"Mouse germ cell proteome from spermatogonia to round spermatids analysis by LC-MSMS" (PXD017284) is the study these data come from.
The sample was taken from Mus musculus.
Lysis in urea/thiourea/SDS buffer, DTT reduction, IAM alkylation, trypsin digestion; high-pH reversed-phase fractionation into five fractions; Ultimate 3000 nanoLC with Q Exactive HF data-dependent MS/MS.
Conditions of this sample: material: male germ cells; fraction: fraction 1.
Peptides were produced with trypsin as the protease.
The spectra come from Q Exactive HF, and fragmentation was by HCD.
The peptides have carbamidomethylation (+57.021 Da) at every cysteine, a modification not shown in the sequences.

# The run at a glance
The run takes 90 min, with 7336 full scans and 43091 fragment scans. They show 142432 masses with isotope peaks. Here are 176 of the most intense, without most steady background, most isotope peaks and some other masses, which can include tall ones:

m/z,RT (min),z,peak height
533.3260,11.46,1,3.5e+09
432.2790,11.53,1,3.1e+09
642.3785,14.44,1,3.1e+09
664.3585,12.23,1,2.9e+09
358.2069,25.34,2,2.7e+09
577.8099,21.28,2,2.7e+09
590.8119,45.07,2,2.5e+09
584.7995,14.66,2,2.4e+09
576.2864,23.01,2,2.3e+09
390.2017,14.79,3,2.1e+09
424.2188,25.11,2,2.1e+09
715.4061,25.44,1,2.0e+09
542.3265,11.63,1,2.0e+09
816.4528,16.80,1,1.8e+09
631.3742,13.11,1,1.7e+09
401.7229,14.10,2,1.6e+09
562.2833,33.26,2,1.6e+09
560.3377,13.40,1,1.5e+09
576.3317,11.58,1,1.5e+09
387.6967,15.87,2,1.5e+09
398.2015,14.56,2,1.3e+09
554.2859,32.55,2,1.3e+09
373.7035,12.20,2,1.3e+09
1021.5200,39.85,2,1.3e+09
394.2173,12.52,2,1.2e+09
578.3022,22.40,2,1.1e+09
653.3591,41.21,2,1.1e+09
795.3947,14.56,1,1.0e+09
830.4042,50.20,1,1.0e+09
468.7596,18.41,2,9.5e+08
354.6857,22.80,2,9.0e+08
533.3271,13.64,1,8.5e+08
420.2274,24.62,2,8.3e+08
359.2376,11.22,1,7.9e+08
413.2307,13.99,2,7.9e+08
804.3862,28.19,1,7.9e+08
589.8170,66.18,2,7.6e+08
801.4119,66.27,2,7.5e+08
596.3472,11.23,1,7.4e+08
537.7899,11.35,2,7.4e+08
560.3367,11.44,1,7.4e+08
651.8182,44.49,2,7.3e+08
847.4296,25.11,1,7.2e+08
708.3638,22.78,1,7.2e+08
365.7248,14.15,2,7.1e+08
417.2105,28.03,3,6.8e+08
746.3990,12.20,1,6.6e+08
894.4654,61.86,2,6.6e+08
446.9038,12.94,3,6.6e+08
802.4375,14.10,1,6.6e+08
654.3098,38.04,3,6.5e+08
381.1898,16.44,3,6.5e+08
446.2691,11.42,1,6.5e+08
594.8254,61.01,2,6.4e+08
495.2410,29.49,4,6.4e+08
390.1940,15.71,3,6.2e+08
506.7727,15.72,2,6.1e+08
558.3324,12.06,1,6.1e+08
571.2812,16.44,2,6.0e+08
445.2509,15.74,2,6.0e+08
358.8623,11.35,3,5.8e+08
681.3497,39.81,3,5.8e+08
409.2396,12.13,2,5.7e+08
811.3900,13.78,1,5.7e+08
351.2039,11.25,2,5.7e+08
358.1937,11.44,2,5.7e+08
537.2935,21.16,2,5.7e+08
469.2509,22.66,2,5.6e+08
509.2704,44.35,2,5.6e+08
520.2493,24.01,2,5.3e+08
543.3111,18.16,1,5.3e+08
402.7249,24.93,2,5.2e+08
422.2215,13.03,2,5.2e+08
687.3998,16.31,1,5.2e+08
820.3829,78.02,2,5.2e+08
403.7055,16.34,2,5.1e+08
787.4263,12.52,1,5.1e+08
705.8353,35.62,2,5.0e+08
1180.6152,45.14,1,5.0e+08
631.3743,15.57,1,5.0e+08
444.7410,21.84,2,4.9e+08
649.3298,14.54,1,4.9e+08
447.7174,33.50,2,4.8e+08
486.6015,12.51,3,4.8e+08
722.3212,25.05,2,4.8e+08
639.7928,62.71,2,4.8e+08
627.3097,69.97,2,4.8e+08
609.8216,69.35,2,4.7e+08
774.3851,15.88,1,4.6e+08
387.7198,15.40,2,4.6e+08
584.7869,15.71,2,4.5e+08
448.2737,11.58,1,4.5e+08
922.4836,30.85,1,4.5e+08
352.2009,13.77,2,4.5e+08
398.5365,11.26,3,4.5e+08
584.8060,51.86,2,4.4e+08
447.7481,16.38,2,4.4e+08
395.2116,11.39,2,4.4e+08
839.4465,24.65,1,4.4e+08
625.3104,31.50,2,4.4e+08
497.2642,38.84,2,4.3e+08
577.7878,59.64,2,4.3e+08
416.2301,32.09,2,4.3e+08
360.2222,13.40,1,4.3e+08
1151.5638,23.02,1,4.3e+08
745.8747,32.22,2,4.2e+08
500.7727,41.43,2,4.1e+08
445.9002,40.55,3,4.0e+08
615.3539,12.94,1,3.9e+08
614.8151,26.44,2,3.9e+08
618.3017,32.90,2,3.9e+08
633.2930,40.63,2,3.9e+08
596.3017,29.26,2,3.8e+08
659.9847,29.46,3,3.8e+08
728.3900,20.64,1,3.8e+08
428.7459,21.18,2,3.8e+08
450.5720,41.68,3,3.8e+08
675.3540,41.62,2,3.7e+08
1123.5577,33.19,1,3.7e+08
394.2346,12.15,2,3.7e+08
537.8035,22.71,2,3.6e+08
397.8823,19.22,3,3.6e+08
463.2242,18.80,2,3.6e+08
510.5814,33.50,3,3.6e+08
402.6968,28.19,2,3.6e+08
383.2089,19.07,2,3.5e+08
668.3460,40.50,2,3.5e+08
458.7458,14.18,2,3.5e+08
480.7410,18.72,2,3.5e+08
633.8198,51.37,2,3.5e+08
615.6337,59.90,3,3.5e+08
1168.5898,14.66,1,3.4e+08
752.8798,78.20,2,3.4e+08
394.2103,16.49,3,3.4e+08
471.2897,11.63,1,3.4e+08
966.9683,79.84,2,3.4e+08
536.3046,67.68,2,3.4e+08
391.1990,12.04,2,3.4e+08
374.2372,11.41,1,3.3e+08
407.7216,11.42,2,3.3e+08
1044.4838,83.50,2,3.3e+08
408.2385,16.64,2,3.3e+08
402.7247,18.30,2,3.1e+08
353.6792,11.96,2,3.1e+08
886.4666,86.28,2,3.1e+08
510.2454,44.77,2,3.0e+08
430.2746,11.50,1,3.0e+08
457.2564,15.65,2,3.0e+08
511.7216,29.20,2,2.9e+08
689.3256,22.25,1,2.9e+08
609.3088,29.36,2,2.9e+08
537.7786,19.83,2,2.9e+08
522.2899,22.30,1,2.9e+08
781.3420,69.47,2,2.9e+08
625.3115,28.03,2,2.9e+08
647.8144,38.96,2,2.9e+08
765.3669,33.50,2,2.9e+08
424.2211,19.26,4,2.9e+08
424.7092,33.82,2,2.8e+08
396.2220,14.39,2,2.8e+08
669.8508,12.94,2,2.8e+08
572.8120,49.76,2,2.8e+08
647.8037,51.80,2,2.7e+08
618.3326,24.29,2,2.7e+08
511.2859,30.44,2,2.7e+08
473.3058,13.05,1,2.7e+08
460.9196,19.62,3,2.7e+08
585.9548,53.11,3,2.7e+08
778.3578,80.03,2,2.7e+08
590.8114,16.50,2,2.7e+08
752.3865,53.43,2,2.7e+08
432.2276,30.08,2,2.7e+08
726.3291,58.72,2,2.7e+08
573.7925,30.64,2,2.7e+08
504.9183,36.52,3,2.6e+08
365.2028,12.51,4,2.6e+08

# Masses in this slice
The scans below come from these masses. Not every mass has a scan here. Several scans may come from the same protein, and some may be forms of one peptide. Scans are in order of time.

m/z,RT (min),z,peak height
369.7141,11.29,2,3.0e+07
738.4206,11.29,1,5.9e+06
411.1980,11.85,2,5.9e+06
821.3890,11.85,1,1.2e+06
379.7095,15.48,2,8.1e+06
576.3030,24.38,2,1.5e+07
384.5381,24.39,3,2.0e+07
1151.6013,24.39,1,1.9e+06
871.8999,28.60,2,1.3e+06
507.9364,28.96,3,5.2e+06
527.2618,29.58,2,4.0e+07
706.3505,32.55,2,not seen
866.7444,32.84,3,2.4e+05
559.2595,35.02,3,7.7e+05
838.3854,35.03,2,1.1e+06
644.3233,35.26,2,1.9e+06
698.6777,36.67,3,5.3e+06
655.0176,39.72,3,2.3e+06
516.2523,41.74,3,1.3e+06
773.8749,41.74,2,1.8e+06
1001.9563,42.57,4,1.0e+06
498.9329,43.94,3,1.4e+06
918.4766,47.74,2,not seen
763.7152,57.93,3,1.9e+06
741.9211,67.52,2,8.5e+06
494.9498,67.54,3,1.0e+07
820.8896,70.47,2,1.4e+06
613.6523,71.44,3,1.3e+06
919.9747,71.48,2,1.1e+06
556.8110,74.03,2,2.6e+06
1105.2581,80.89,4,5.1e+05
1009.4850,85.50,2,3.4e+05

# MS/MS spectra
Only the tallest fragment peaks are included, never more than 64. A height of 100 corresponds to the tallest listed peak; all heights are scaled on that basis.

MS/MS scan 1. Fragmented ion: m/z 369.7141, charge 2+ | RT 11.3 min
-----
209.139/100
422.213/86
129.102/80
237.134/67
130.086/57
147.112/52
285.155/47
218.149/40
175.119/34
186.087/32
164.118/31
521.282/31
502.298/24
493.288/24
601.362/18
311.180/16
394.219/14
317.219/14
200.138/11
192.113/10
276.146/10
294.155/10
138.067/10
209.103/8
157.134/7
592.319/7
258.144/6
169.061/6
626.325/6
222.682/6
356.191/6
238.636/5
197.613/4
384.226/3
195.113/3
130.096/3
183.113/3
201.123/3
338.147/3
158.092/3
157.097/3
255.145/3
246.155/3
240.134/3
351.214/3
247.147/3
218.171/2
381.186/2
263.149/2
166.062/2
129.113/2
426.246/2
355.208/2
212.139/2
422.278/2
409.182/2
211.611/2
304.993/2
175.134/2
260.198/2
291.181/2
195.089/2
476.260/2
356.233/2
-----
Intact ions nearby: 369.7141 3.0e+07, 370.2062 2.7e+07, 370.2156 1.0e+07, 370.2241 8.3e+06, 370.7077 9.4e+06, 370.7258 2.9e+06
Top hit: HVGQVAK
Reliability: confident
Also possible: n/a
Peak identities: [(147.112, "y1"), (218.149, "y2"), (317.219, "y3"), (502.298, "y5"), (601.362, "y6"), (237.134, "b2"), (294.155, "b3"), (422.213, "b4"), (211.611, "b4²⁺"), (521.282, "b5"), (592.319, "b6"), (129.102, "y1-H2O"), (130.086, "y1-NH3"), (200.138, "y2-H2O"), (201.123, "y2-NH3"), (276.146, "b3-H2O"), (209.139, "a2"), (394.219, "a4"), (493.288, "a5"), (157.097, "VG internal"), (158.092, "GQ-CO internal"), (186.087, "GQ internal"), (285.155, "VGQ internal"), (356.191, "GQVA internal"), (384.226, "VGQV internal")]

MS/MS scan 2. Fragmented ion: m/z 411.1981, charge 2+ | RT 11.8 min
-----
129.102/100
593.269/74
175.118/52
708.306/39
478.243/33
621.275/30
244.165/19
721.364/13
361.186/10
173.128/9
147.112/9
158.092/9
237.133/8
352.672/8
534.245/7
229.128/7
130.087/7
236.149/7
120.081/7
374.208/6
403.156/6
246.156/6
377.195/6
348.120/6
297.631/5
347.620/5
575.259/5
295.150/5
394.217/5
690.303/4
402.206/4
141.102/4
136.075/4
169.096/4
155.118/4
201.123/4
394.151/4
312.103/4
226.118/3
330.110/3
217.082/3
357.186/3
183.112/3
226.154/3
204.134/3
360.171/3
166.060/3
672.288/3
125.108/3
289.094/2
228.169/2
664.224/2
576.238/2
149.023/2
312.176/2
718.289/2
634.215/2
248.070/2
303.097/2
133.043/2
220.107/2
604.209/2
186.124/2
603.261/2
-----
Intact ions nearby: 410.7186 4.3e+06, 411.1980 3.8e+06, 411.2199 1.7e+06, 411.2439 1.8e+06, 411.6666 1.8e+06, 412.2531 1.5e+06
Top hit: LSSCQAR
Reliability: confident
Also possible: n/a
Peak identities: [(175.118, "y1"), (246.156, "y2"), (374.208, "y3"), (534.245, "y4"), (621.275, "y5"), (708.306, "y6"), (201.123, "b2"), (576.238, "b5"), (158.092, "y1-NH3"), (229.128, "y2-NH3"), (357.186, "y3-NH3"), (603.261, "y5-H2O"), (690.303, "y6-H2O"), (183.112, "b2-H2O"), (173.128, "a2"), (133.043, "Imm-C(cam)")]

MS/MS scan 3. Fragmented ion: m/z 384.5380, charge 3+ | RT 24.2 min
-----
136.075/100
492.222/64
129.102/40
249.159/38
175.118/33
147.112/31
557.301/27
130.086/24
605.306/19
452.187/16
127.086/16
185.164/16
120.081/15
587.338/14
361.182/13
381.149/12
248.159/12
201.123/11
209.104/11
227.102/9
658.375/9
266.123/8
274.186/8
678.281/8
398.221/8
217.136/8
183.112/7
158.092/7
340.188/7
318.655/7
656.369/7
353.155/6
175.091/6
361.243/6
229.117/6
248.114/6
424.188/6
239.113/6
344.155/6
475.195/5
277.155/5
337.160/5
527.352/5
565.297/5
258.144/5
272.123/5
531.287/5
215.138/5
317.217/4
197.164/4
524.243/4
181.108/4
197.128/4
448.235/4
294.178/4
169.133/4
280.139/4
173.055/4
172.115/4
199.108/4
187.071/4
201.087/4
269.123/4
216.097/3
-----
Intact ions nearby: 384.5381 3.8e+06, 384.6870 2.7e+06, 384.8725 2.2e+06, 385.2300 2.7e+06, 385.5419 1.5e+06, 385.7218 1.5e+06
Top hit: LDGAHAPELTK
Reliability: confident
Also possible: n/a
Peak identities: [(147.112, "y1"), (248.159, "y2"), (361.243, "y3"), (587.338, "y5"), (658.375, "y6"), (398.221, "y7²⁺"), (229.117, "b2"), (129.102, "y1-H2O"), (130.086, "y1-NH3"), (201.123, "a2"), (258.144, "a3")]

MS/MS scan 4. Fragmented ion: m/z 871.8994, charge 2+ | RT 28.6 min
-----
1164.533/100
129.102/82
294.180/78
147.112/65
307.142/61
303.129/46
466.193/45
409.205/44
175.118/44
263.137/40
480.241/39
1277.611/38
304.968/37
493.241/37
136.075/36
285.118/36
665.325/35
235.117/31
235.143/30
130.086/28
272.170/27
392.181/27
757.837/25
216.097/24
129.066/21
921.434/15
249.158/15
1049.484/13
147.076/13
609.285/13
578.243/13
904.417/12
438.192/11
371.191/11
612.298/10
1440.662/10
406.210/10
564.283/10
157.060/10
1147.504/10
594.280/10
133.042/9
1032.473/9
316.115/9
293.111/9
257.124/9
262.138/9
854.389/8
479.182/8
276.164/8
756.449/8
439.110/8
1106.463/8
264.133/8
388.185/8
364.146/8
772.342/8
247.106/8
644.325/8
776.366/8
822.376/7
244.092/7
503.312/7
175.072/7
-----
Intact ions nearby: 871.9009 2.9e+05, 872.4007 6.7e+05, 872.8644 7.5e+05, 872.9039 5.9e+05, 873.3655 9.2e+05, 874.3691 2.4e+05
Top hit: SSQYLN[Deamidated]QQQTASVCK
Reliability: confident
Also possible: n/a
Peak identities: [(147.112, "y1"), (307.142, "y2"), (406.210, "y3"), (493.241, "y4"), (564.283, "y5"), (665.325, "y6"), (921.434, "y8"), (1049.484, "y9"), (1164.533, "y10"), (1277.611, "y11"), (1440.662, "y12"), (175.072, "b2"), (303.129, "b3"), (466.193, "b4"), (822.376, "b7"), (129.102, "y1-H2O"), (130.086, "y1-NH3"), (776.366, "y7-NH3"), (388.185, "y7-H2O²⁺"), (904.417, "y8-NH3"), (1032.473, "y9-NH3"), (1147.504, "y10-NH3"), (157.060, "b2-H2O"), (285.118, "b3-H2O"), (147.076, "a2"), (216.097, "SQ internal"), (244.092, "N[Deamidated]Q internal"), (257.124, "QQ internal"), (392.181, "YLN[Deamidated] internal"), (133.042, "Imm-C(cam)"), (136.075, "Imm-Y")]

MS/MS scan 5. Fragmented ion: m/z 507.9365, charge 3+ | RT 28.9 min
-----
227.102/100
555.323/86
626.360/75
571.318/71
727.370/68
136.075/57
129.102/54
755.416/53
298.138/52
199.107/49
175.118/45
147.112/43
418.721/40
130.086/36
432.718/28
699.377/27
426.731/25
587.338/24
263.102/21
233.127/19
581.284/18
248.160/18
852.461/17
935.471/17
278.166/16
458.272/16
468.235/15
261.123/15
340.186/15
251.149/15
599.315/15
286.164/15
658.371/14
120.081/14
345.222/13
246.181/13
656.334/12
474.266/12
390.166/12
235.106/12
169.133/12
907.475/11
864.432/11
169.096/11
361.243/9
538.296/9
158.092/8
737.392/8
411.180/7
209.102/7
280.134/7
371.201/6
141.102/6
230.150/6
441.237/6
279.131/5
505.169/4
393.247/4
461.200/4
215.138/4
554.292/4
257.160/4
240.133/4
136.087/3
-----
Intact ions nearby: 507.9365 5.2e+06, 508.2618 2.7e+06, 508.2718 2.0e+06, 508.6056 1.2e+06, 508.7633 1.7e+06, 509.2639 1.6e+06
Against scan 3, the neutral mass is about 370.20 Da heavier. Recurring here: that scan's y1, y2, y3, y5 and y6. Moved by the same mass: scan 3's b2 to 599.315 (b5 here).
Top hit: VDRLDGAHAPELTK
Reliability: confident
Also possible: n/a
Peak identities: [(147.112, "y1"), (248.160, "y2"), (361.243, "y3"), (587.338, "y5"), (658.371, "y6"), (371.201, "b3"), (599.315, "b5"), (656.334, "b6"), (727.370, "b7"), (864.432, "b8"), (432.718, "b8²⁺"), (935.471, "b9"), (468.235, "b9²⁺"), (581.284, "b11²⁺"), (129.102, "y1-H2O"), (130.086, "y1-NH3"), (230.150, "y2-H2O"), (571.318, "a5"), (699.377, "a7"), (907.475, "a9"), (298.138, "APE internal"), (340.186, "PEL internal")]
Another precursor seems to contribute: YPEAPPSVR/2 at m/z 508.26, with y1 175.118, b2 261.123, b3 390.166, y4 458.272, b4 461.200, y5 555.323, y6 626.360

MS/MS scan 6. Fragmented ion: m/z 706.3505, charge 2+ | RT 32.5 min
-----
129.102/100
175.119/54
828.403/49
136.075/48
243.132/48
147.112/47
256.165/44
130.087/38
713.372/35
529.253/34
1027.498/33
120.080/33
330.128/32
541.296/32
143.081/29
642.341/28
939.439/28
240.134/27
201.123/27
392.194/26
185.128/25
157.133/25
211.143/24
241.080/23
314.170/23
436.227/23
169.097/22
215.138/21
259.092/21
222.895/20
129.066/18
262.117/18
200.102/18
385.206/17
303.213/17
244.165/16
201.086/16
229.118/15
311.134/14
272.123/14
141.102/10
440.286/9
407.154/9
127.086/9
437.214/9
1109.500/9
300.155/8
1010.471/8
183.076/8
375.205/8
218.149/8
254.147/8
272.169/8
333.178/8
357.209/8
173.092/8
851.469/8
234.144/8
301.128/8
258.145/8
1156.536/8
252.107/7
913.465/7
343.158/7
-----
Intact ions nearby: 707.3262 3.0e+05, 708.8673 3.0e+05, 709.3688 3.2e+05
Top hit: AALEAQN[Deamidated]ALHNMK
Reliability: confident
Also possible: n/a
Peak identities: [(147.112, "y1"), (392.194, "y3"), (529.253, "y4"), (642.341, "y5"), (713.372, "y6"), (828.403, "y7"), (1027.498, "y9"), (1156.536, "y10"), (143.081, "b2"), (256.165, "b3"), (385.206, "b4"), (129.102, "y1-H2O"), (130.087, "y1-NH3"), (939.439, "y8-NH3"), (1010.471, "y9-NH3"), (300.155, "N[Deamidated]AL internal"), (314.170, "ALE internal"), (436.227, "ALHN internal"), (437.214, "N[Deamidated]ALH internal")]

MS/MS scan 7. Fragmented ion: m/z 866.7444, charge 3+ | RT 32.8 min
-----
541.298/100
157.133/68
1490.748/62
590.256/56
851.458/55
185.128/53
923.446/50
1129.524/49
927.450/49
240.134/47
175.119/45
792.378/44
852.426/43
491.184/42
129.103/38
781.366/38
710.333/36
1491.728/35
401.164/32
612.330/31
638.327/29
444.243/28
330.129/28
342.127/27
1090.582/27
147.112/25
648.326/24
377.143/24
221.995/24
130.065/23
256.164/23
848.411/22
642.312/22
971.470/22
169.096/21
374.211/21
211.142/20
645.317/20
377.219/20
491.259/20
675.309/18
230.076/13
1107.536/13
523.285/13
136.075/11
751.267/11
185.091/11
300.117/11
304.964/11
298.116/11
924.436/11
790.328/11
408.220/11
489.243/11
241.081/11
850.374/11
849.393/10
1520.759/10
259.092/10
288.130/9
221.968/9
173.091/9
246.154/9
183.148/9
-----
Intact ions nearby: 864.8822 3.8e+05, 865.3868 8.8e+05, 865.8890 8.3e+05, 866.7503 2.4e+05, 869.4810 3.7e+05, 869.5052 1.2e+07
Top hit: LPSDSSASPPLSQTTPNKDADDQAR
Reliability: probable
Also possible: n/a
Peak identities: [(175.119, "y1"), (246.154, "y2"), (374.211, "y3"), (489.243, "y4"), (675.309, "y6"), (790.328, "y7"), (1129.524, "y10"), (927.450, "y17²⁺"), (211.142, "b2"), (183.148, "a2")]

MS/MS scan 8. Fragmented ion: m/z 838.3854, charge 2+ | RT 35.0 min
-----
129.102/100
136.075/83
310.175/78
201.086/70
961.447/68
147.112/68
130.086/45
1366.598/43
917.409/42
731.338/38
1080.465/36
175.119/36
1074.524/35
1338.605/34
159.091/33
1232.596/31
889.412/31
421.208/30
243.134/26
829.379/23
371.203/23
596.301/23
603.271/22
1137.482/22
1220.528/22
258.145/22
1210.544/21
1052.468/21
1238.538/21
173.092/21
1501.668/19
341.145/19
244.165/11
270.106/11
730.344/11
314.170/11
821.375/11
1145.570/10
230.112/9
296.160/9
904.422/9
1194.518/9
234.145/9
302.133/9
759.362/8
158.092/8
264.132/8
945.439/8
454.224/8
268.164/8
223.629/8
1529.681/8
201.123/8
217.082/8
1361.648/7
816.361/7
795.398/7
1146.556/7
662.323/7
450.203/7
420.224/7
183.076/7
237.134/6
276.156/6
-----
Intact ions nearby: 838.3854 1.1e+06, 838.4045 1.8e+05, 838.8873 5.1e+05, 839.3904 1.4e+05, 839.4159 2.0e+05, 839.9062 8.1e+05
Top hit: TDRTEQWYGTQYK
Reliability: confident
Also possible: n/a
Peak identities: [(147.112, "y1"), (310.175, "y2"), (596.301, "y5"), (759.362, "y6"), (945.439, "y7"), (730.344, "y11²⁺"), (217.082, "b2"), (603.271, "b5"), (731.338, "b6"), (917.409, "b7"), (1080.465, "b8"), (1137.482, "b9"), (1238.538, "b10"), (1366.598, "b11"), (1529.681, "b12"), (129.102, "y1-H2O"), (130.086, "y1-NH3"), (420.224, "y3-H2O"), (421.208, "y3-NH3"), (450.203, "b7-H2O²⁺"), (1220.528, "b10-H2O"), (889.412, "a7"), (1210.544, "a10"), (1338.605, "a11"), (1501.668, "a12"), (829.379, "precursor-H2O²⁺"), (230.112, "TQ internal"), (136.075, "Imm-Y"), (159.091, "Imm-W")]

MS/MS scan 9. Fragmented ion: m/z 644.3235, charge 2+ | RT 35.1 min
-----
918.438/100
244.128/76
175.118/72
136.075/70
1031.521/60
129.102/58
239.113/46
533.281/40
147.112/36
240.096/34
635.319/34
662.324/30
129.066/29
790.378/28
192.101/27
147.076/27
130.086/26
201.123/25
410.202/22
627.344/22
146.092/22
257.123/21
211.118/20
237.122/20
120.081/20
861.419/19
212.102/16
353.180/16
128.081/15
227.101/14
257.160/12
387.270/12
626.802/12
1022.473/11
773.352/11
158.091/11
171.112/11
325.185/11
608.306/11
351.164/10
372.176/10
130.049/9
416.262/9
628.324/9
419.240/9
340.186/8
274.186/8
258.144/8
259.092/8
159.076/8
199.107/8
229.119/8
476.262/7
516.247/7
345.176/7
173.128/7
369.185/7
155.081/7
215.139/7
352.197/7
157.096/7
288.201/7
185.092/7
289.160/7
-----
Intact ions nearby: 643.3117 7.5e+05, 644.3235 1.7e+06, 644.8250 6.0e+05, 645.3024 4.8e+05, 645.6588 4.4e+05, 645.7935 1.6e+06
Top hit: QQIGAQEGGPFR
Reliability: confident
Also possible: n/a
Peak identities: [(175.118, "y1"), (419.240, "y3"), (476.262, "y4"), (533.281, "y5"), (662.324, "y6"), (790.378, "y7"), (861.419, "y8"), (918.438, "y9"), (1031.521, "y10"), (257.123, "b2"), (158.091, "y1-NH3"), (773.352, "y7-NH3"), (239.113, "b2-H2O"), (240.096, "b2-NH3"), (352.197, "b3-H2O"), (353.180, "b3-NH3"), (410.202, "b4-NH3"), (608.306, "b6-H2O"), (635.319, "precursor-H2O²⁺"), (129.066, "GA internal"), (155.081, "GP internal"), (171.112, "IG internal"), (212.102, "GGP internal"), (120.081, "Imm-F")]

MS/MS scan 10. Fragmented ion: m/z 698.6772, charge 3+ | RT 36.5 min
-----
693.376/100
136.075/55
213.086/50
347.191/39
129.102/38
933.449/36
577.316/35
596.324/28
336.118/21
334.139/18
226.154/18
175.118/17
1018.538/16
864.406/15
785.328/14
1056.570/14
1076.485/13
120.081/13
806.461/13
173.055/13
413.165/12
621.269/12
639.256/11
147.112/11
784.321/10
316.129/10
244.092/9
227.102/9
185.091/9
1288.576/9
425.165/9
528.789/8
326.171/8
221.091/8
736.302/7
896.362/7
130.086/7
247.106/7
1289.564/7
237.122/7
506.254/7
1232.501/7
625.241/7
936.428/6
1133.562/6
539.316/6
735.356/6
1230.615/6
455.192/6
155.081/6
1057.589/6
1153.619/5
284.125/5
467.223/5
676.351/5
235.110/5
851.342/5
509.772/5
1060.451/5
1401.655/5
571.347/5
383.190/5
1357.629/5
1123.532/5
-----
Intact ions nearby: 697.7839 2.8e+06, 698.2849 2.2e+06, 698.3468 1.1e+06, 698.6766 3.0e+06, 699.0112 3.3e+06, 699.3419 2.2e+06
Top hit: PKPEPDAEPDPDLPGGGLHR
Reliability: probable
Also possible: n/a
Peak identities: [(175.118, "y1"), (596.324, "y6"), (693.376, "y7"), (347.191, "y7²⁺"), (806.461, "y8"), (1018.538, "y10"), (509.772, "y10²⁺"), (1133.562, "y11"), (1230.615, "y12"), (226.154, "b2"), (864.406, "b8"), (1076.485, "b10"), (1401.655, "b13"), (676.351, "y7-NH3"), (284.125, "PDA internal"), (326.171, "PDL internal"), (383.190, "DLPG internal"), (413.165, "EPDA internal"), (425.165, "PDPD internal"), (625.241, "PDAEPD internal"), (639.256, "PEPDAE internal")]

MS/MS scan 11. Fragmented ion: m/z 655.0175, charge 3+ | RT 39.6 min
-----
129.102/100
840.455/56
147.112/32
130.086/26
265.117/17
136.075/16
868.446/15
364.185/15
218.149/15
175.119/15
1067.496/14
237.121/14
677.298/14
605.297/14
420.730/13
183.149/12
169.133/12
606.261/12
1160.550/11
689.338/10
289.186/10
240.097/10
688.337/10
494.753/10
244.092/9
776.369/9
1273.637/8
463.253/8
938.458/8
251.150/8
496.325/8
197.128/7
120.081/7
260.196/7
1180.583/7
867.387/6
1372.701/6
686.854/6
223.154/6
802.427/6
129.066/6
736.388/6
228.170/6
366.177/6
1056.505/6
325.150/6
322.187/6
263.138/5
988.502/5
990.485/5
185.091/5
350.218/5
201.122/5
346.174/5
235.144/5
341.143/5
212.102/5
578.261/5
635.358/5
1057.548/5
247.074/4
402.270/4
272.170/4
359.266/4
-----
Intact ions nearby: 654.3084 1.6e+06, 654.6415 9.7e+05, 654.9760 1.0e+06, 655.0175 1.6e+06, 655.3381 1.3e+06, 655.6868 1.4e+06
Top hit: KVTYVVIGDGRDEEIAAK
Reliability: confident
Also possible: n/a
Peak identities: [(147.112, "y1"), (218.149, "y2"), (289.186, "y3"), (402.270, "y4"), (988.502, "y9"), (494.753, "y9²⁺"), (1160.550, "y11"), (1273.637, "y12"), (1372.701, "y13"), (686.854, "y13²⁺"), (736.388, "y14²⁺"), (868.446, "y16²⁺"), (228.170, "b2"), (129.102, "y1-H2O"), (130.086, "y1-NH3"), (201.122, "y2-NH3"), (346.174, "VTY-H2O internal"), (364.185, "VTY internal"), (463.253, "VTYV internal"), (136.075, "Imm-Y")]

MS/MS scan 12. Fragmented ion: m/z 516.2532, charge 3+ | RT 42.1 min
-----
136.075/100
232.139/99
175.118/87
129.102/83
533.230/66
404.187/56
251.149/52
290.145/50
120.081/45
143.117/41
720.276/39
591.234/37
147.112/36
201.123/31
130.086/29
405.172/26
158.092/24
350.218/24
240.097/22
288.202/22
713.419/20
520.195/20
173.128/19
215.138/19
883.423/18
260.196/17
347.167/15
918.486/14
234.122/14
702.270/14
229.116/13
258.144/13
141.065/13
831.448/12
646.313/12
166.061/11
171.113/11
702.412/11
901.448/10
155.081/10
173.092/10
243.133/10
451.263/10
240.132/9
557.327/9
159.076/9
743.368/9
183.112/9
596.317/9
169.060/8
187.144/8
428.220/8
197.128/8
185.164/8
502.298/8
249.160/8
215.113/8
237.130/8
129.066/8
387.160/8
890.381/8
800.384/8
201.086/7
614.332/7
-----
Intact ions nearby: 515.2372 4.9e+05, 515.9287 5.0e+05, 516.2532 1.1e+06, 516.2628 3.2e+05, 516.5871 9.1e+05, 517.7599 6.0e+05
Top hit: LHVTYEGTIEGN[Deamidated]GR
Reliability: confident
Also possible: n/a
Peak identities: [(175.118, "y1"), (232.139, "y2"), (347.167, "y3"), (404.187, "y4"), (533.230, "y5"), (646.313, "y6"), (251.149, "b2"), (350.218, "b3"), (451.263, "b4"), (614.332, "b5"), (743.368, "b6"), (800.384, "b7"), (901.448, "b8"), (158.092, "y1-NH3"), (215.113, "y2-NH3"), (387.160, "y4-NH3"), (596.317, "b5-H2O"), (883.423, "b8-H2O"), (141.065, "GT-H2O internal"), (159.076, "GT internal"), (173.128, "VT-CO internal"), (183.112, "VT-H2O internal"), (187.144, "TI-CO internal"), (197.128, "TI-H2O internal"), (201.123, "VT internal"), (215.138, "TI internal"), (243.133, "IE internal"), (136.075, "Imm-Y")]

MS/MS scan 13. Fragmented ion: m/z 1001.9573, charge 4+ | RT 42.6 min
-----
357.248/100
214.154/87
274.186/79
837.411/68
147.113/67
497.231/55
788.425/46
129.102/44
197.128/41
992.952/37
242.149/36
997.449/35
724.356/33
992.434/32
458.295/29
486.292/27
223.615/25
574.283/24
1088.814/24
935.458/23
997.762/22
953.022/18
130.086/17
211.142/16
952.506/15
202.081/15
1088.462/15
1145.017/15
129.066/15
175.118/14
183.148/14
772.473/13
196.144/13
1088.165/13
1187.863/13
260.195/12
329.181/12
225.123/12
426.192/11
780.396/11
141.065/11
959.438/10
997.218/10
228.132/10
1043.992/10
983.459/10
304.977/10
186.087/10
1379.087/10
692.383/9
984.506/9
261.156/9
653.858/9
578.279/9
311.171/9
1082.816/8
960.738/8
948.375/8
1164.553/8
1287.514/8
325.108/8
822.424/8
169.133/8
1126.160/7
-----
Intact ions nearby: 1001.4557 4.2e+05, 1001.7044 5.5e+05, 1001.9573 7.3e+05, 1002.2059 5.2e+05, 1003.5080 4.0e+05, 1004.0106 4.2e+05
Top hit: QLSNANIGQSPHTDDHSDTDHEEDRDNQQFLTPIK as its M+2 isotope
Reliability: likely
Also possible: QLSNANIGQSPHTDDHSDTDHEEDRDN[Deamidated]QQFLTPIK as its M+1 isotope (unlikely)
The 1 Da shift has two readings: isotope or deamidation.
Peak identities for the leading candidate: [(147.113, "y1"), (260.195, "y2"), (357.248, "y3"), (458.295, "y4"), (578.279, "y14³⁺"), (935.458, "y15²⁺"), (992.952, "y16²⁺"), (997.449, "y25³⁺"), (1088.165, "y28³⁺"), (242.149, "b2"), (329.181, "b3"), (959.438, "b18²⁺"), (129.102, "y1-H2O"), (130.086, "y1-NH3"), (225.123, "b2-NH3"), (311.171, "b3-H2O"), (426.192, "b4-NH3"), (497.231, "b5-NH3"), (724.356, "b7-NH3"), (780.396, "b8-H2O"), (214.154, "a2"), (997.218, "precursor-NH3⁴⁺"), (183.148, "PI-CO internal"), (186.087, "NA internal"), (202.081, "SN internal"), (211.142, "PI internal"), (228.132, "NI internal")]

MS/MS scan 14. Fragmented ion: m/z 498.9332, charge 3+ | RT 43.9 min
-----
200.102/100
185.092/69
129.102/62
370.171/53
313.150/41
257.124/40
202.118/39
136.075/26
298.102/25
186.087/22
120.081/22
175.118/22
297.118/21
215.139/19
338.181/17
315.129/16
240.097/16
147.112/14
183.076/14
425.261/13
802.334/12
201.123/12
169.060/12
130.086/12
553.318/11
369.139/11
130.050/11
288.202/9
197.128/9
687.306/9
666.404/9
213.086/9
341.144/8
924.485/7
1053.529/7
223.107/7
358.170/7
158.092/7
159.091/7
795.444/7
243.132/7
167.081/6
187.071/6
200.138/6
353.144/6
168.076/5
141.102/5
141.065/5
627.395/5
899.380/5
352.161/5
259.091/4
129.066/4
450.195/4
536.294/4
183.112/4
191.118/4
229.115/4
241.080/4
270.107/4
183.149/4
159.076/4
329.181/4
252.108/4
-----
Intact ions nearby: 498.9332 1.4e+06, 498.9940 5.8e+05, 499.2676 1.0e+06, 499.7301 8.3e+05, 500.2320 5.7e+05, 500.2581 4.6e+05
Top hit: AKELEEELQHLR
Reliability: probable
Also possible: n/a
Peak identities: [(175.118, "y1"), (288.202, "y2"), (425.261, "y3"), (553.318, "y4"), (666.404, "y5"), (795.444, "y6"), (924.485, "y7"), (1053.529, "y8"), (200.138, "b2"), (329.181, "b3"), (158.092, "y1-NH3"), (536.294, "y4-NH3"), (183.112, "b2-NH3")]

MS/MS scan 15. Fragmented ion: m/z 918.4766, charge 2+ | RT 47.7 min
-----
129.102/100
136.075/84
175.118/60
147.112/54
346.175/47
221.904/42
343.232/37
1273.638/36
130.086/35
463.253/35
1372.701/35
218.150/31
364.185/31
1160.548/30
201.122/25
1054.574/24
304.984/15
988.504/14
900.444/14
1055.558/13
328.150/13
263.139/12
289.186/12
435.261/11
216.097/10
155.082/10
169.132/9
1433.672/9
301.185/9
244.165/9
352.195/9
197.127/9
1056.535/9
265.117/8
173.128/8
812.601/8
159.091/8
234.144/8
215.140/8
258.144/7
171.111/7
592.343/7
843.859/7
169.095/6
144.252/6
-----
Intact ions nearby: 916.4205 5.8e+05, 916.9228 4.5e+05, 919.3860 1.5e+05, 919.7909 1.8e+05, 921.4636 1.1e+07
Top hit: VTYVVIGDGRDEEIAAK as its M+1 isotope
Reliability: confident
Also possible: n/a
Peak identities: [(147.112, "y1"), (218.150, "y2"), (289.186, "y3"), (988.504, "y9"), (1160.548, "y11"), (1273.638, "y12"), (1372.701, "y13"), (201.122, "b2"), (364.185, "b3"), (463.253, "b4"), (1433.672, "b13"), (129.102, "y1-H2O"), (130.086, "y1-NH3"), (346.175, "b3-H2O"), (173.128, "a2"), (435.261, "a4"), (171.111, "IG internal"), (263.139, "YV internal"), (265.117, "TY internal"), (136.075, "Imm-Y")]

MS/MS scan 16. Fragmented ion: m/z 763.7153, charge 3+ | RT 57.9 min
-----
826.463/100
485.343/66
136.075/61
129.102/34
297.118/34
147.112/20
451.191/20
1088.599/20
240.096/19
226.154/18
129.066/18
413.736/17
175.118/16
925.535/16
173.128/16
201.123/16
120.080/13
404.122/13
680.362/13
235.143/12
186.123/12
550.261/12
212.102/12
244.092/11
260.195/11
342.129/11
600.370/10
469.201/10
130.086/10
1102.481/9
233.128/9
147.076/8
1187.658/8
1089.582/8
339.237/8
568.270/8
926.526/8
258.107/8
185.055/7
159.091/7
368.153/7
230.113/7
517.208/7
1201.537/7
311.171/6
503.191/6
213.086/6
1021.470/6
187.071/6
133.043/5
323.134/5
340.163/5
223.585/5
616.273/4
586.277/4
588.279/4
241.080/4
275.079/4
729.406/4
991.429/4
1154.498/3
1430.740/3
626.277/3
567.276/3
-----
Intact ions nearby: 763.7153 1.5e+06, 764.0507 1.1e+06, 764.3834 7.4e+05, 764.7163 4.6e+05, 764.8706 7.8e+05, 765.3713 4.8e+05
Top hit: EQGATVLCGGEVYVPEDPKLK
Reliability: confident
Also possible: n/a
Peak identities: [(147.112, "y1"), (260.195, "y2"), (485.343, "y4"), (600.370, "y5"), (729.406, "y6"), (826.463, "y7"), (413.736, "y7²⁺"), (925.535, "y8"), (1088.599, "y9"), (1187.658, "y10"), (1430.740, "y13"), (258.107, "b2"), (586.277, "b6"), (1102.481, "b11"), (1201.537, "b12"), (129.102, "y1-H2O"), (130.086, "y1-NH3"), (240.096, "b2-H2O"), (241.080, "b2-NH3"), (297.118, "b3-H2O"), (368.153, "b4-H2O"), (469.201, "b5-H2O"), (568.270, "b6-H2O"), (230.113, "a2"), (129.066, "GA internal"), (173.128, "TV-CO internal"), (187.071, "GE internal"), (201.123, "TV internal"), (213.086, "DP internal"), (226.154, "PK internal"), (244.092, "GGE internal"), (275.079, "CGG internal"), (339.237, "PKL internal"), (342.129, "PED internal"), (404.122, "CGGE internal"), (567.276, "PEDPK internal"), (680.362, "PEDPKL internal"), (133.043, "Imm-C(cam)"), (136.075, "Imm-Y")]

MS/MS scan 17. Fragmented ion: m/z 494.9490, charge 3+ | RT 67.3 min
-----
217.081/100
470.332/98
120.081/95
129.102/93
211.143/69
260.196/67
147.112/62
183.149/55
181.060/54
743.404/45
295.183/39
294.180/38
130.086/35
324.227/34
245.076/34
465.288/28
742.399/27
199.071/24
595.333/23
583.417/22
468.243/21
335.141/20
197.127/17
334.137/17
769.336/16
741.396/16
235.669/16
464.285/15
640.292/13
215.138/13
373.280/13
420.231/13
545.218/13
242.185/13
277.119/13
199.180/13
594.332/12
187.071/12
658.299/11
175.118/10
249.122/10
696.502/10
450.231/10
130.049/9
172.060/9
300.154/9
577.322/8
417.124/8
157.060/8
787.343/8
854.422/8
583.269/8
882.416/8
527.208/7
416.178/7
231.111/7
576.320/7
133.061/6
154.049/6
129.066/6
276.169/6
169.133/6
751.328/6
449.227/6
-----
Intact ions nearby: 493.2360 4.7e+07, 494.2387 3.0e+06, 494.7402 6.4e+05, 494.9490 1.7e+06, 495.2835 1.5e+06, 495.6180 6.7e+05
Top hit: ELKDN[Deamidated]GELLPILK
Reliability: confident
Also possible: n/a
Peak identities: [(147.112, "y1"), (260.196, "y2"), (373.280, "y3"), (470.332, "y4"), (235.669, "y4²⁺"), (583.417, "y5"), (696.502, "y6"), (658.299, "b6"), (787.343, "b7"), (129.102, "y1-H2O"), (130.086, "y1-NH3"), (242.185, "y2-H2O"), (468.243, "b4-H2O"), (583.269, "b5-H2O"), (640.292, "b6-H2O"), (769.336, "b7-H2O"), (882.416, "b8-H2O"), (215.138, "a2"), (300.154, "GEL internal"), (324.227, "LLP internal"), (416.178, "KDN[Deamidated]G internal"), (417.124, "DN[Deamidated]GE internal")]

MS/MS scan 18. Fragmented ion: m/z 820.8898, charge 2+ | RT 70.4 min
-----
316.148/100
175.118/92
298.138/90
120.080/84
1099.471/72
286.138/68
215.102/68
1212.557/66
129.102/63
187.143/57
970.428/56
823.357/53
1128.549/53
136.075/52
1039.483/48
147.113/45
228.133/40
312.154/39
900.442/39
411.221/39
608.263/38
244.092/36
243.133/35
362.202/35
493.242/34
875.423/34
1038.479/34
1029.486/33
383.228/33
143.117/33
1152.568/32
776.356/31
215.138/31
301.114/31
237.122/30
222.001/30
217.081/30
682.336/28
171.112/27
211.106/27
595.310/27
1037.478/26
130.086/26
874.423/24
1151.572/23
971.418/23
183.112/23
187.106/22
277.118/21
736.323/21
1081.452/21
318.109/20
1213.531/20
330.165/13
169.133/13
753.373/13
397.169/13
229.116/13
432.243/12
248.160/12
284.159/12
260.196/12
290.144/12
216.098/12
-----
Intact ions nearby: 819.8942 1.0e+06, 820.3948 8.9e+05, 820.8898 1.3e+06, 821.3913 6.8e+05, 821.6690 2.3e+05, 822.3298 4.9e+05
Top hit: VDTILEFSQN[Deamidated]MNTK
Reliability: confident
Also possible: n/a
Peak identities: [(147.113, "y1"), (248.160, "y2"), (362.202, "y3"), (493.242, "y4"), (608.263, "y5"), (736.323, "y6"), (823.357, "y7"), (970.428, "y8"), (1099.471, "y9"), (1212.557, "y10"), (215.102, "b2"), (316.148, "b3"), (129.102, "y1-H2O"), (130.086, "y1-NH3"), (1081.452, "y9-H2O"), (298.138, "b3-H2O"), (411.221, "b4-H2O"), (187.106, "a2"), (312.154, "DTI-H2O internal"), (330.165, "DTI internal"), (120.080, "Imm-F")]

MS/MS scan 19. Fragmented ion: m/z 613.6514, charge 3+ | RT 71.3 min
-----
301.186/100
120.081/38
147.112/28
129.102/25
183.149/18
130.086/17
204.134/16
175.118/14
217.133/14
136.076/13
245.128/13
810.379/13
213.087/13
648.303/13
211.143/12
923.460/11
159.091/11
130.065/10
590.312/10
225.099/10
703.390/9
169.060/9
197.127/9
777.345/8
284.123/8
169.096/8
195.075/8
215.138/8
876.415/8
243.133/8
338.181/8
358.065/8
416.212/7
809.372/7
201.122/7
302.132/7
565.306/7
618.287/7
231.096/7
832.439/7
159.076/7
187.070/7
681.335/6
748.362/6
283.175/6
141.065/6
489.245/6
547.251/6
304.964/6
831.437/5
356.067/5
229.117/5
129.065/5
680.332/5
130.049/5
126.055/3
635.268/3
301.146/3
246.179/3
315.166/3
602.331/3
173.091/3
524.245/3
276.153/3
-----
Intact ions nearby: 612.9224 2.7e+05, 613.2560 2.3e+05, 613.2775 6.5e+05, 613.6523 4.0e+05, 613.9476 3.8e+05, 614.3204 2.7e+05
Top hit: EGEISHLQLEISNLEK
Reliability: probable
Also possible: n/a
Peak identities: [(147.112, "y1"), (276.153, "y2"), (590.312, "y5"), (703.390, "y6"), (832.439, "y7"), (187.070, "b2"), (129.102, "y1-H2O"), (130.086, "y1-NH3"), (130.065, "y2-NH3²⁺"), (169.060, "b2-H2O"), (635.268, "b6-H2O"), (748.362, "b7-H2O"), (876.415, "b8-H2O"), (159.076, "a2")]

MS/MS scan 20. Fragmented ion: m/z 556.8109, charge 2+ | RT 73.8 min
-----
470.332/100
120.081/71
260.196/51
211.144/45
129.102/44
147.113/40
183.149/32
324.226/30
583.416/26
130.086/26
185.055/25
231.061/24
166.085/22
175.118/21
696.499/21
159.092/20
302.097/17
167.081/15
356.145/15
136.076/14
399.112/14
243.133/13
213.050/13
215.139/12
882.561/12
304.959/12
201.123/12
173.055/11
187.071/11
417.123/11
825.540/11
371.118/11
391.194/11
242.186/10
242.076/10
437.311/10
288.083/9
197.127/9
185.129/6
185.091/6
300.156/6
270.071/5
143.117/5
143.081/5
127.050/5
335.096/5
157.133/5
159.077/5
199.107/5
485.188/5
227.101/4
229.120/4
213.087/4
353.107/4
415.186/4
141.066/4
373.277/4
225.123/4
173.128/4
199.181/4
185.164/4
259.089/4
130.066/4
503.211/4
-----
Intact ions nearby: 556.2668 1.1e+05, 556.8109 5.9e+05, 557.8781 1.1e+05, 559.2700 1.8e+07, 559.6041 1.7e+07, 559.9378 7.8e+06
Against scan 17, the neutral mass is about 370.22 Da lighter. The peaks in common include that scan's y1, y2, y3, y4, y5 and y6. Moved by the same mass: scan 17's b6 to 288.083 (b3 here), b7 to 417.123 (b4 here).
Top hit: DN[Deamidated]GELLPILK
Reliability: confident
Also possible: n/a
Peak identities: [(147.113, "y1"), (260.196, "y2"), (373.277, "y3"), (470.332, "y4"), (583.416, "y5"), (696.499, "y6"), (825.540, "y7"), (882.561, "y8"), (231.061, "b2"), (288.083, "b3"), (417.123, "b4"), (129.102, "y1-H2O"), (130.086, "y1-NH3"), (242.186, "y2-H2O"), (213.050, "b2-H2O"), (270.071, "b3-H2O"), (399.112, "b4-H2O"), (300.156, "GEL internal"), (302.097, "N[Deamidated]GE internal"), (324.226, "LLP internal"), (437.311, "LLPI internal")]

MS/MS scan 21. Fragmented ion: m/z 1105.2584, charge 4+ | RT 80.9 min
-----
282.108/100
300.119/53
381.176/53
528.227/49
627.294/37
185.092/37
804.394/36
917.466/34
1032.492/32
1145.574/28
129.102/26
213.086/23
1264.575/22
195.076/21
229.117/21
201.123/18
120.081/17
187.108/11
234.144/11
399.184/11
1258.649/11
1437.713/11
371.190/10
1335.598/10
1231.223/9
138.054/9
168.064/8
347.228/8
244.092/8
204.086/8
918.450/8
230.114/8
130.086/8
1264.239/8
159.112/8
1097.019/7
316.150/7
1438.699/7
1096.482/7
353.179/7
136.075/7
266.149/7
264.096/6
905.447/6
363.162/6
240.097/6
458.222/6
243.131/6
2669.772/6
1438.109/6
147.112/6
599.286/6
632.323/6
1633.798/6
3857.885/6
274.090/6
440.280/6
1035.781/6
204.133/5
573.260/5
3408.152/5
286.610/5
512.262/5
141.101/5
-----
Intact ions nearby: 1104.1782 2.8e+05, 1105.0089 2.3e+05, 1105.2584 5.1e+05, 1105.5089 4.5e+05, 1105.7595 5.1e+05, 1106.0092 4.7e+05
Top hit: DPSVEVTQDLIDESEEERFEEMPETSHLIDLPACELSK as its M+1 isotope
Reliability: probable
Also possible: n/a
Peak identities: [(147.112, "y1"), (234.144, "y2"), (347.228, "y3"), (804.394, "y7"), (917.466, "y8"), (1032.492, "y9"), (1145.574, "y10"), (1258.649, "y11"), (905.447, "y16²⁺"), (1035.781, "y26³⁺"), (1264.239, "y32³⁺"), (213.086, "b2"), (300.119, "b3"), (399.184, "b4"), (528.227, "b5"), (627.294, "b6"), (129.102, "y1-H2O"), (130.086, "y1-NH3"), (195.076, "b2-H2O"), (282.108, "b3-H2O"), (381.176, "b4-H2O"), (185.092, "a2"), (371.190, "a4"), (159.112, "SV-CO internal"), (187.108, "SV internal"), (201.123, "VT internal"), (229.117, "VE internal"), (230.114, "TQ internal"), (243.131, "EL internal"), (244.092, "QD internal"), (316.150, "SVE internal"), (458.222, "EVTQ internal"), (120.081, "Imm-F"), (1264.575, "y32³⁺ M+1")]

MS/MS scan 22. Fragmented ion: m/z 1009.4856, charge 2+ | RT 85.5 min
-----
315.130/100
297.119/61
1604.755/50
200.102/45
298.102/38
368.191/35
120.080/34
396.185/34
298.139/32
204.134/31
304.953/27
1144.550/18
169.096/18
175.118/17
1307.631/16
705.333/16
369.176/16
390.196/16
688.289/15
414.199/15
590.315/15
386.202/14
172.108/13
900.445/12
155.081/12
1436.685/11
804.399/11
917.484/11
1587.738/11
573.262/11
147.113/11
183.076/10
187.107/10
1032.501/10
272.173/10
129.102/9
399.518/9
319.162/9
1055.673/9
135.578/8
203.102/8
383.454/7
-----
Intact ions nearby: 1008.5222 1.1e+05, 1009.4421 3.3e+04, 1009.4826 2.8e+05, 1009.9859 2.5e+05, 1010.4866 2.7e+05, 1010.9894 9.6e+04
Top hit: QADVPAEFQDLVDSIADGK
Reliability: confident
Also possible: n/a
Peak identities: [(147.113, "y1"), (204.134, "y2"), (319.162, "y3"), (390.196, "y4"), (590.315, "y6"), (705.333, "y7"), (804.399, "y8"), (917.484, "y9"), (1032.501, "y10"), (1307.631, "y12"), (1436.685, "y13"), (1604.755, "y15"), (200.102, "b2"), (315.130, "b3"), (414.199, "b4"), (129.102, "y1-H2O"), (187.107, "y2-NH3"), (900.445, "y9-NH3"), (1587.738, "y15-NH3"), (183.076, "b2-NH3"), (297.119, "b3-H2O"), (298.102, "b3-NH3"), (396.185, "b4-H2O"), (172.108, "a2"), (386.202, "a4"), (169.096, "PA internal"), (298.139, "PAE internal"), (573.262, "PAEFQ internal"), (688.289, "PAEFQD internal"), (120.080, "Imm-F")]

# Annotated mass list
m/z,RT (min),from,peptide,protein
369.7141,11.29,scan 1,HVGQVAK,Nudcd1
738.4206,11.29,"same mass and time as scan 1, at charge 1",HVGQVAK,Nudcd1
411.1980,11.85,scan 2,LSSCQAR,Parg
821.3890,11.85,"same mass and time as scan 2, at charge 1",LSSCQAR,Parg
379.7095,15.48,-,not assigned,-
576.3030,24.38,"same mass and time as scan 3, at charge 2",LDGAHAPELTK,Glrx3
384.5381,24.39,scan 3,LDGAHAPELTK,Glrx3
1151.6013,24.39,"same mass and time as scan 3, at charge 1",LDGAHAPELTK,Glrx3
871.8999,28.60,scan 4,SSQYLN[Deamidated]QQQTASVCK,Parg
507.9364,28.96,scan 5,VDRLDGAHAPELTK,Glrx3
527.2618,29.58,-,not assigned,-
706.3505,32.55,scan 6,AALEAQN[Deamidated]ALHNMK,Celf1
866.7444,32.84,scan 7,LPSDSSASPPLSQTTPNKDADDQAR,Eya3
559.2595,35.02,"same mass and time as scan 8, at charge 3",TDRTEQWYGTQYK,Ide
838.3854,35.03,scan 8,TDRTEQWYGTQYK,Ide
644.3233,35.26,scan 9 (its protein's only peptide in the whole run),QQIGAQEGGPFR,Mrpl32 (rests on one peptide)
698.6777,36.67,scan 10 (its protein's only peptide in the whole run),PKPEPDAEPDPDLPGGGLHR,Znf593 (rests on one peptide)
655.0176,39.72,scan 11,KVTYVVIGDGRDEEIAAK,Eya3
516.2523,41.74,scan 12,LHVTYEGTIEGN[Deamidated]GR,Parg
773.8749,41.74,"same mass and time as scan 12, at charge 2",LHVTYEGTIEGN[Deamidated]GR,Parg
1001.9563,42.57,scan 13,QLSNANIGQSPHTDDHSDTDHEEDRDNQQFLTPIK as its M+2 isotope (uncertain),"Parg, if the peptide is right"
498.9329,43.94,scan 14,AKELEEELQHLR,Tmf1
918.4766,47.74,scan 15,VTYVVIGDGRDEEIAAK as its M+1 isotope,Eya3
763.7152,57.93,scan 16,EQGATVLCGGEVYVPEDPKLK,Aldh9a1
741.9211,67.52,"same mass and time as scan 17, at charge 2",ELKDN[Deamidated]GELLPILK,Glrx3
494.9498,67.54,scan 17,ELKDN[Deamidated]GELLPILK,Glrx3
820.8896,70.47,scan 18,VDTILEFSQN[Deamidated]MNTK,Xpo1
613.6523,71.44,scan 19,EGEISHLQLEISNLEK,Tmf1
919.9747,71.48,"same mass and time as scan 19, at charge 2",EGEISHLQLEISNLEK,Tmf1
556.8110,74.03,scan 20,DN[Deamidated]GELLPILK,Glrx3
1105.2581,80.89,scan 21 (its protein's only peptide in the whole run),DPSVEVTQDLIDESEEERFEEMPETSHLIDLPACELSK as its M+1 isotope,Ppp4r3b (rests on one peptide)
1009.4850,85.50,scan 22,QADVPAEFQDLVDSIADGK,Vps54

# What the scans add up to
- Scans 2, 4 and 12: 3 peptides of Poly(ADP-ribose) glycohydrolase (Parg, O88622). These scans cover residues 140-154, 335-341 and 711-724 of its 969 residues. Scan 13 may belong here too.
- Scans 3, 5, 17 and 20: 4 peptides of Glutaredoxin-3 (Glrx3, Q9CQM9). These scans cover residues 99-112 and 322-334 of its 337 residues.
- Scans 7, 11 and 15: 3 peptides of Protein phosphatase EYA3 (Eya3, P97480). These scans cover residues 192-216 and 466-483 of its 510 residues.
- Scans 14 and 19: 2 peptides of TATA element modulatory factor (Tmf1, B9EKI3). These scans cover residues 595-606 and 995-1010 of its 1091 residues.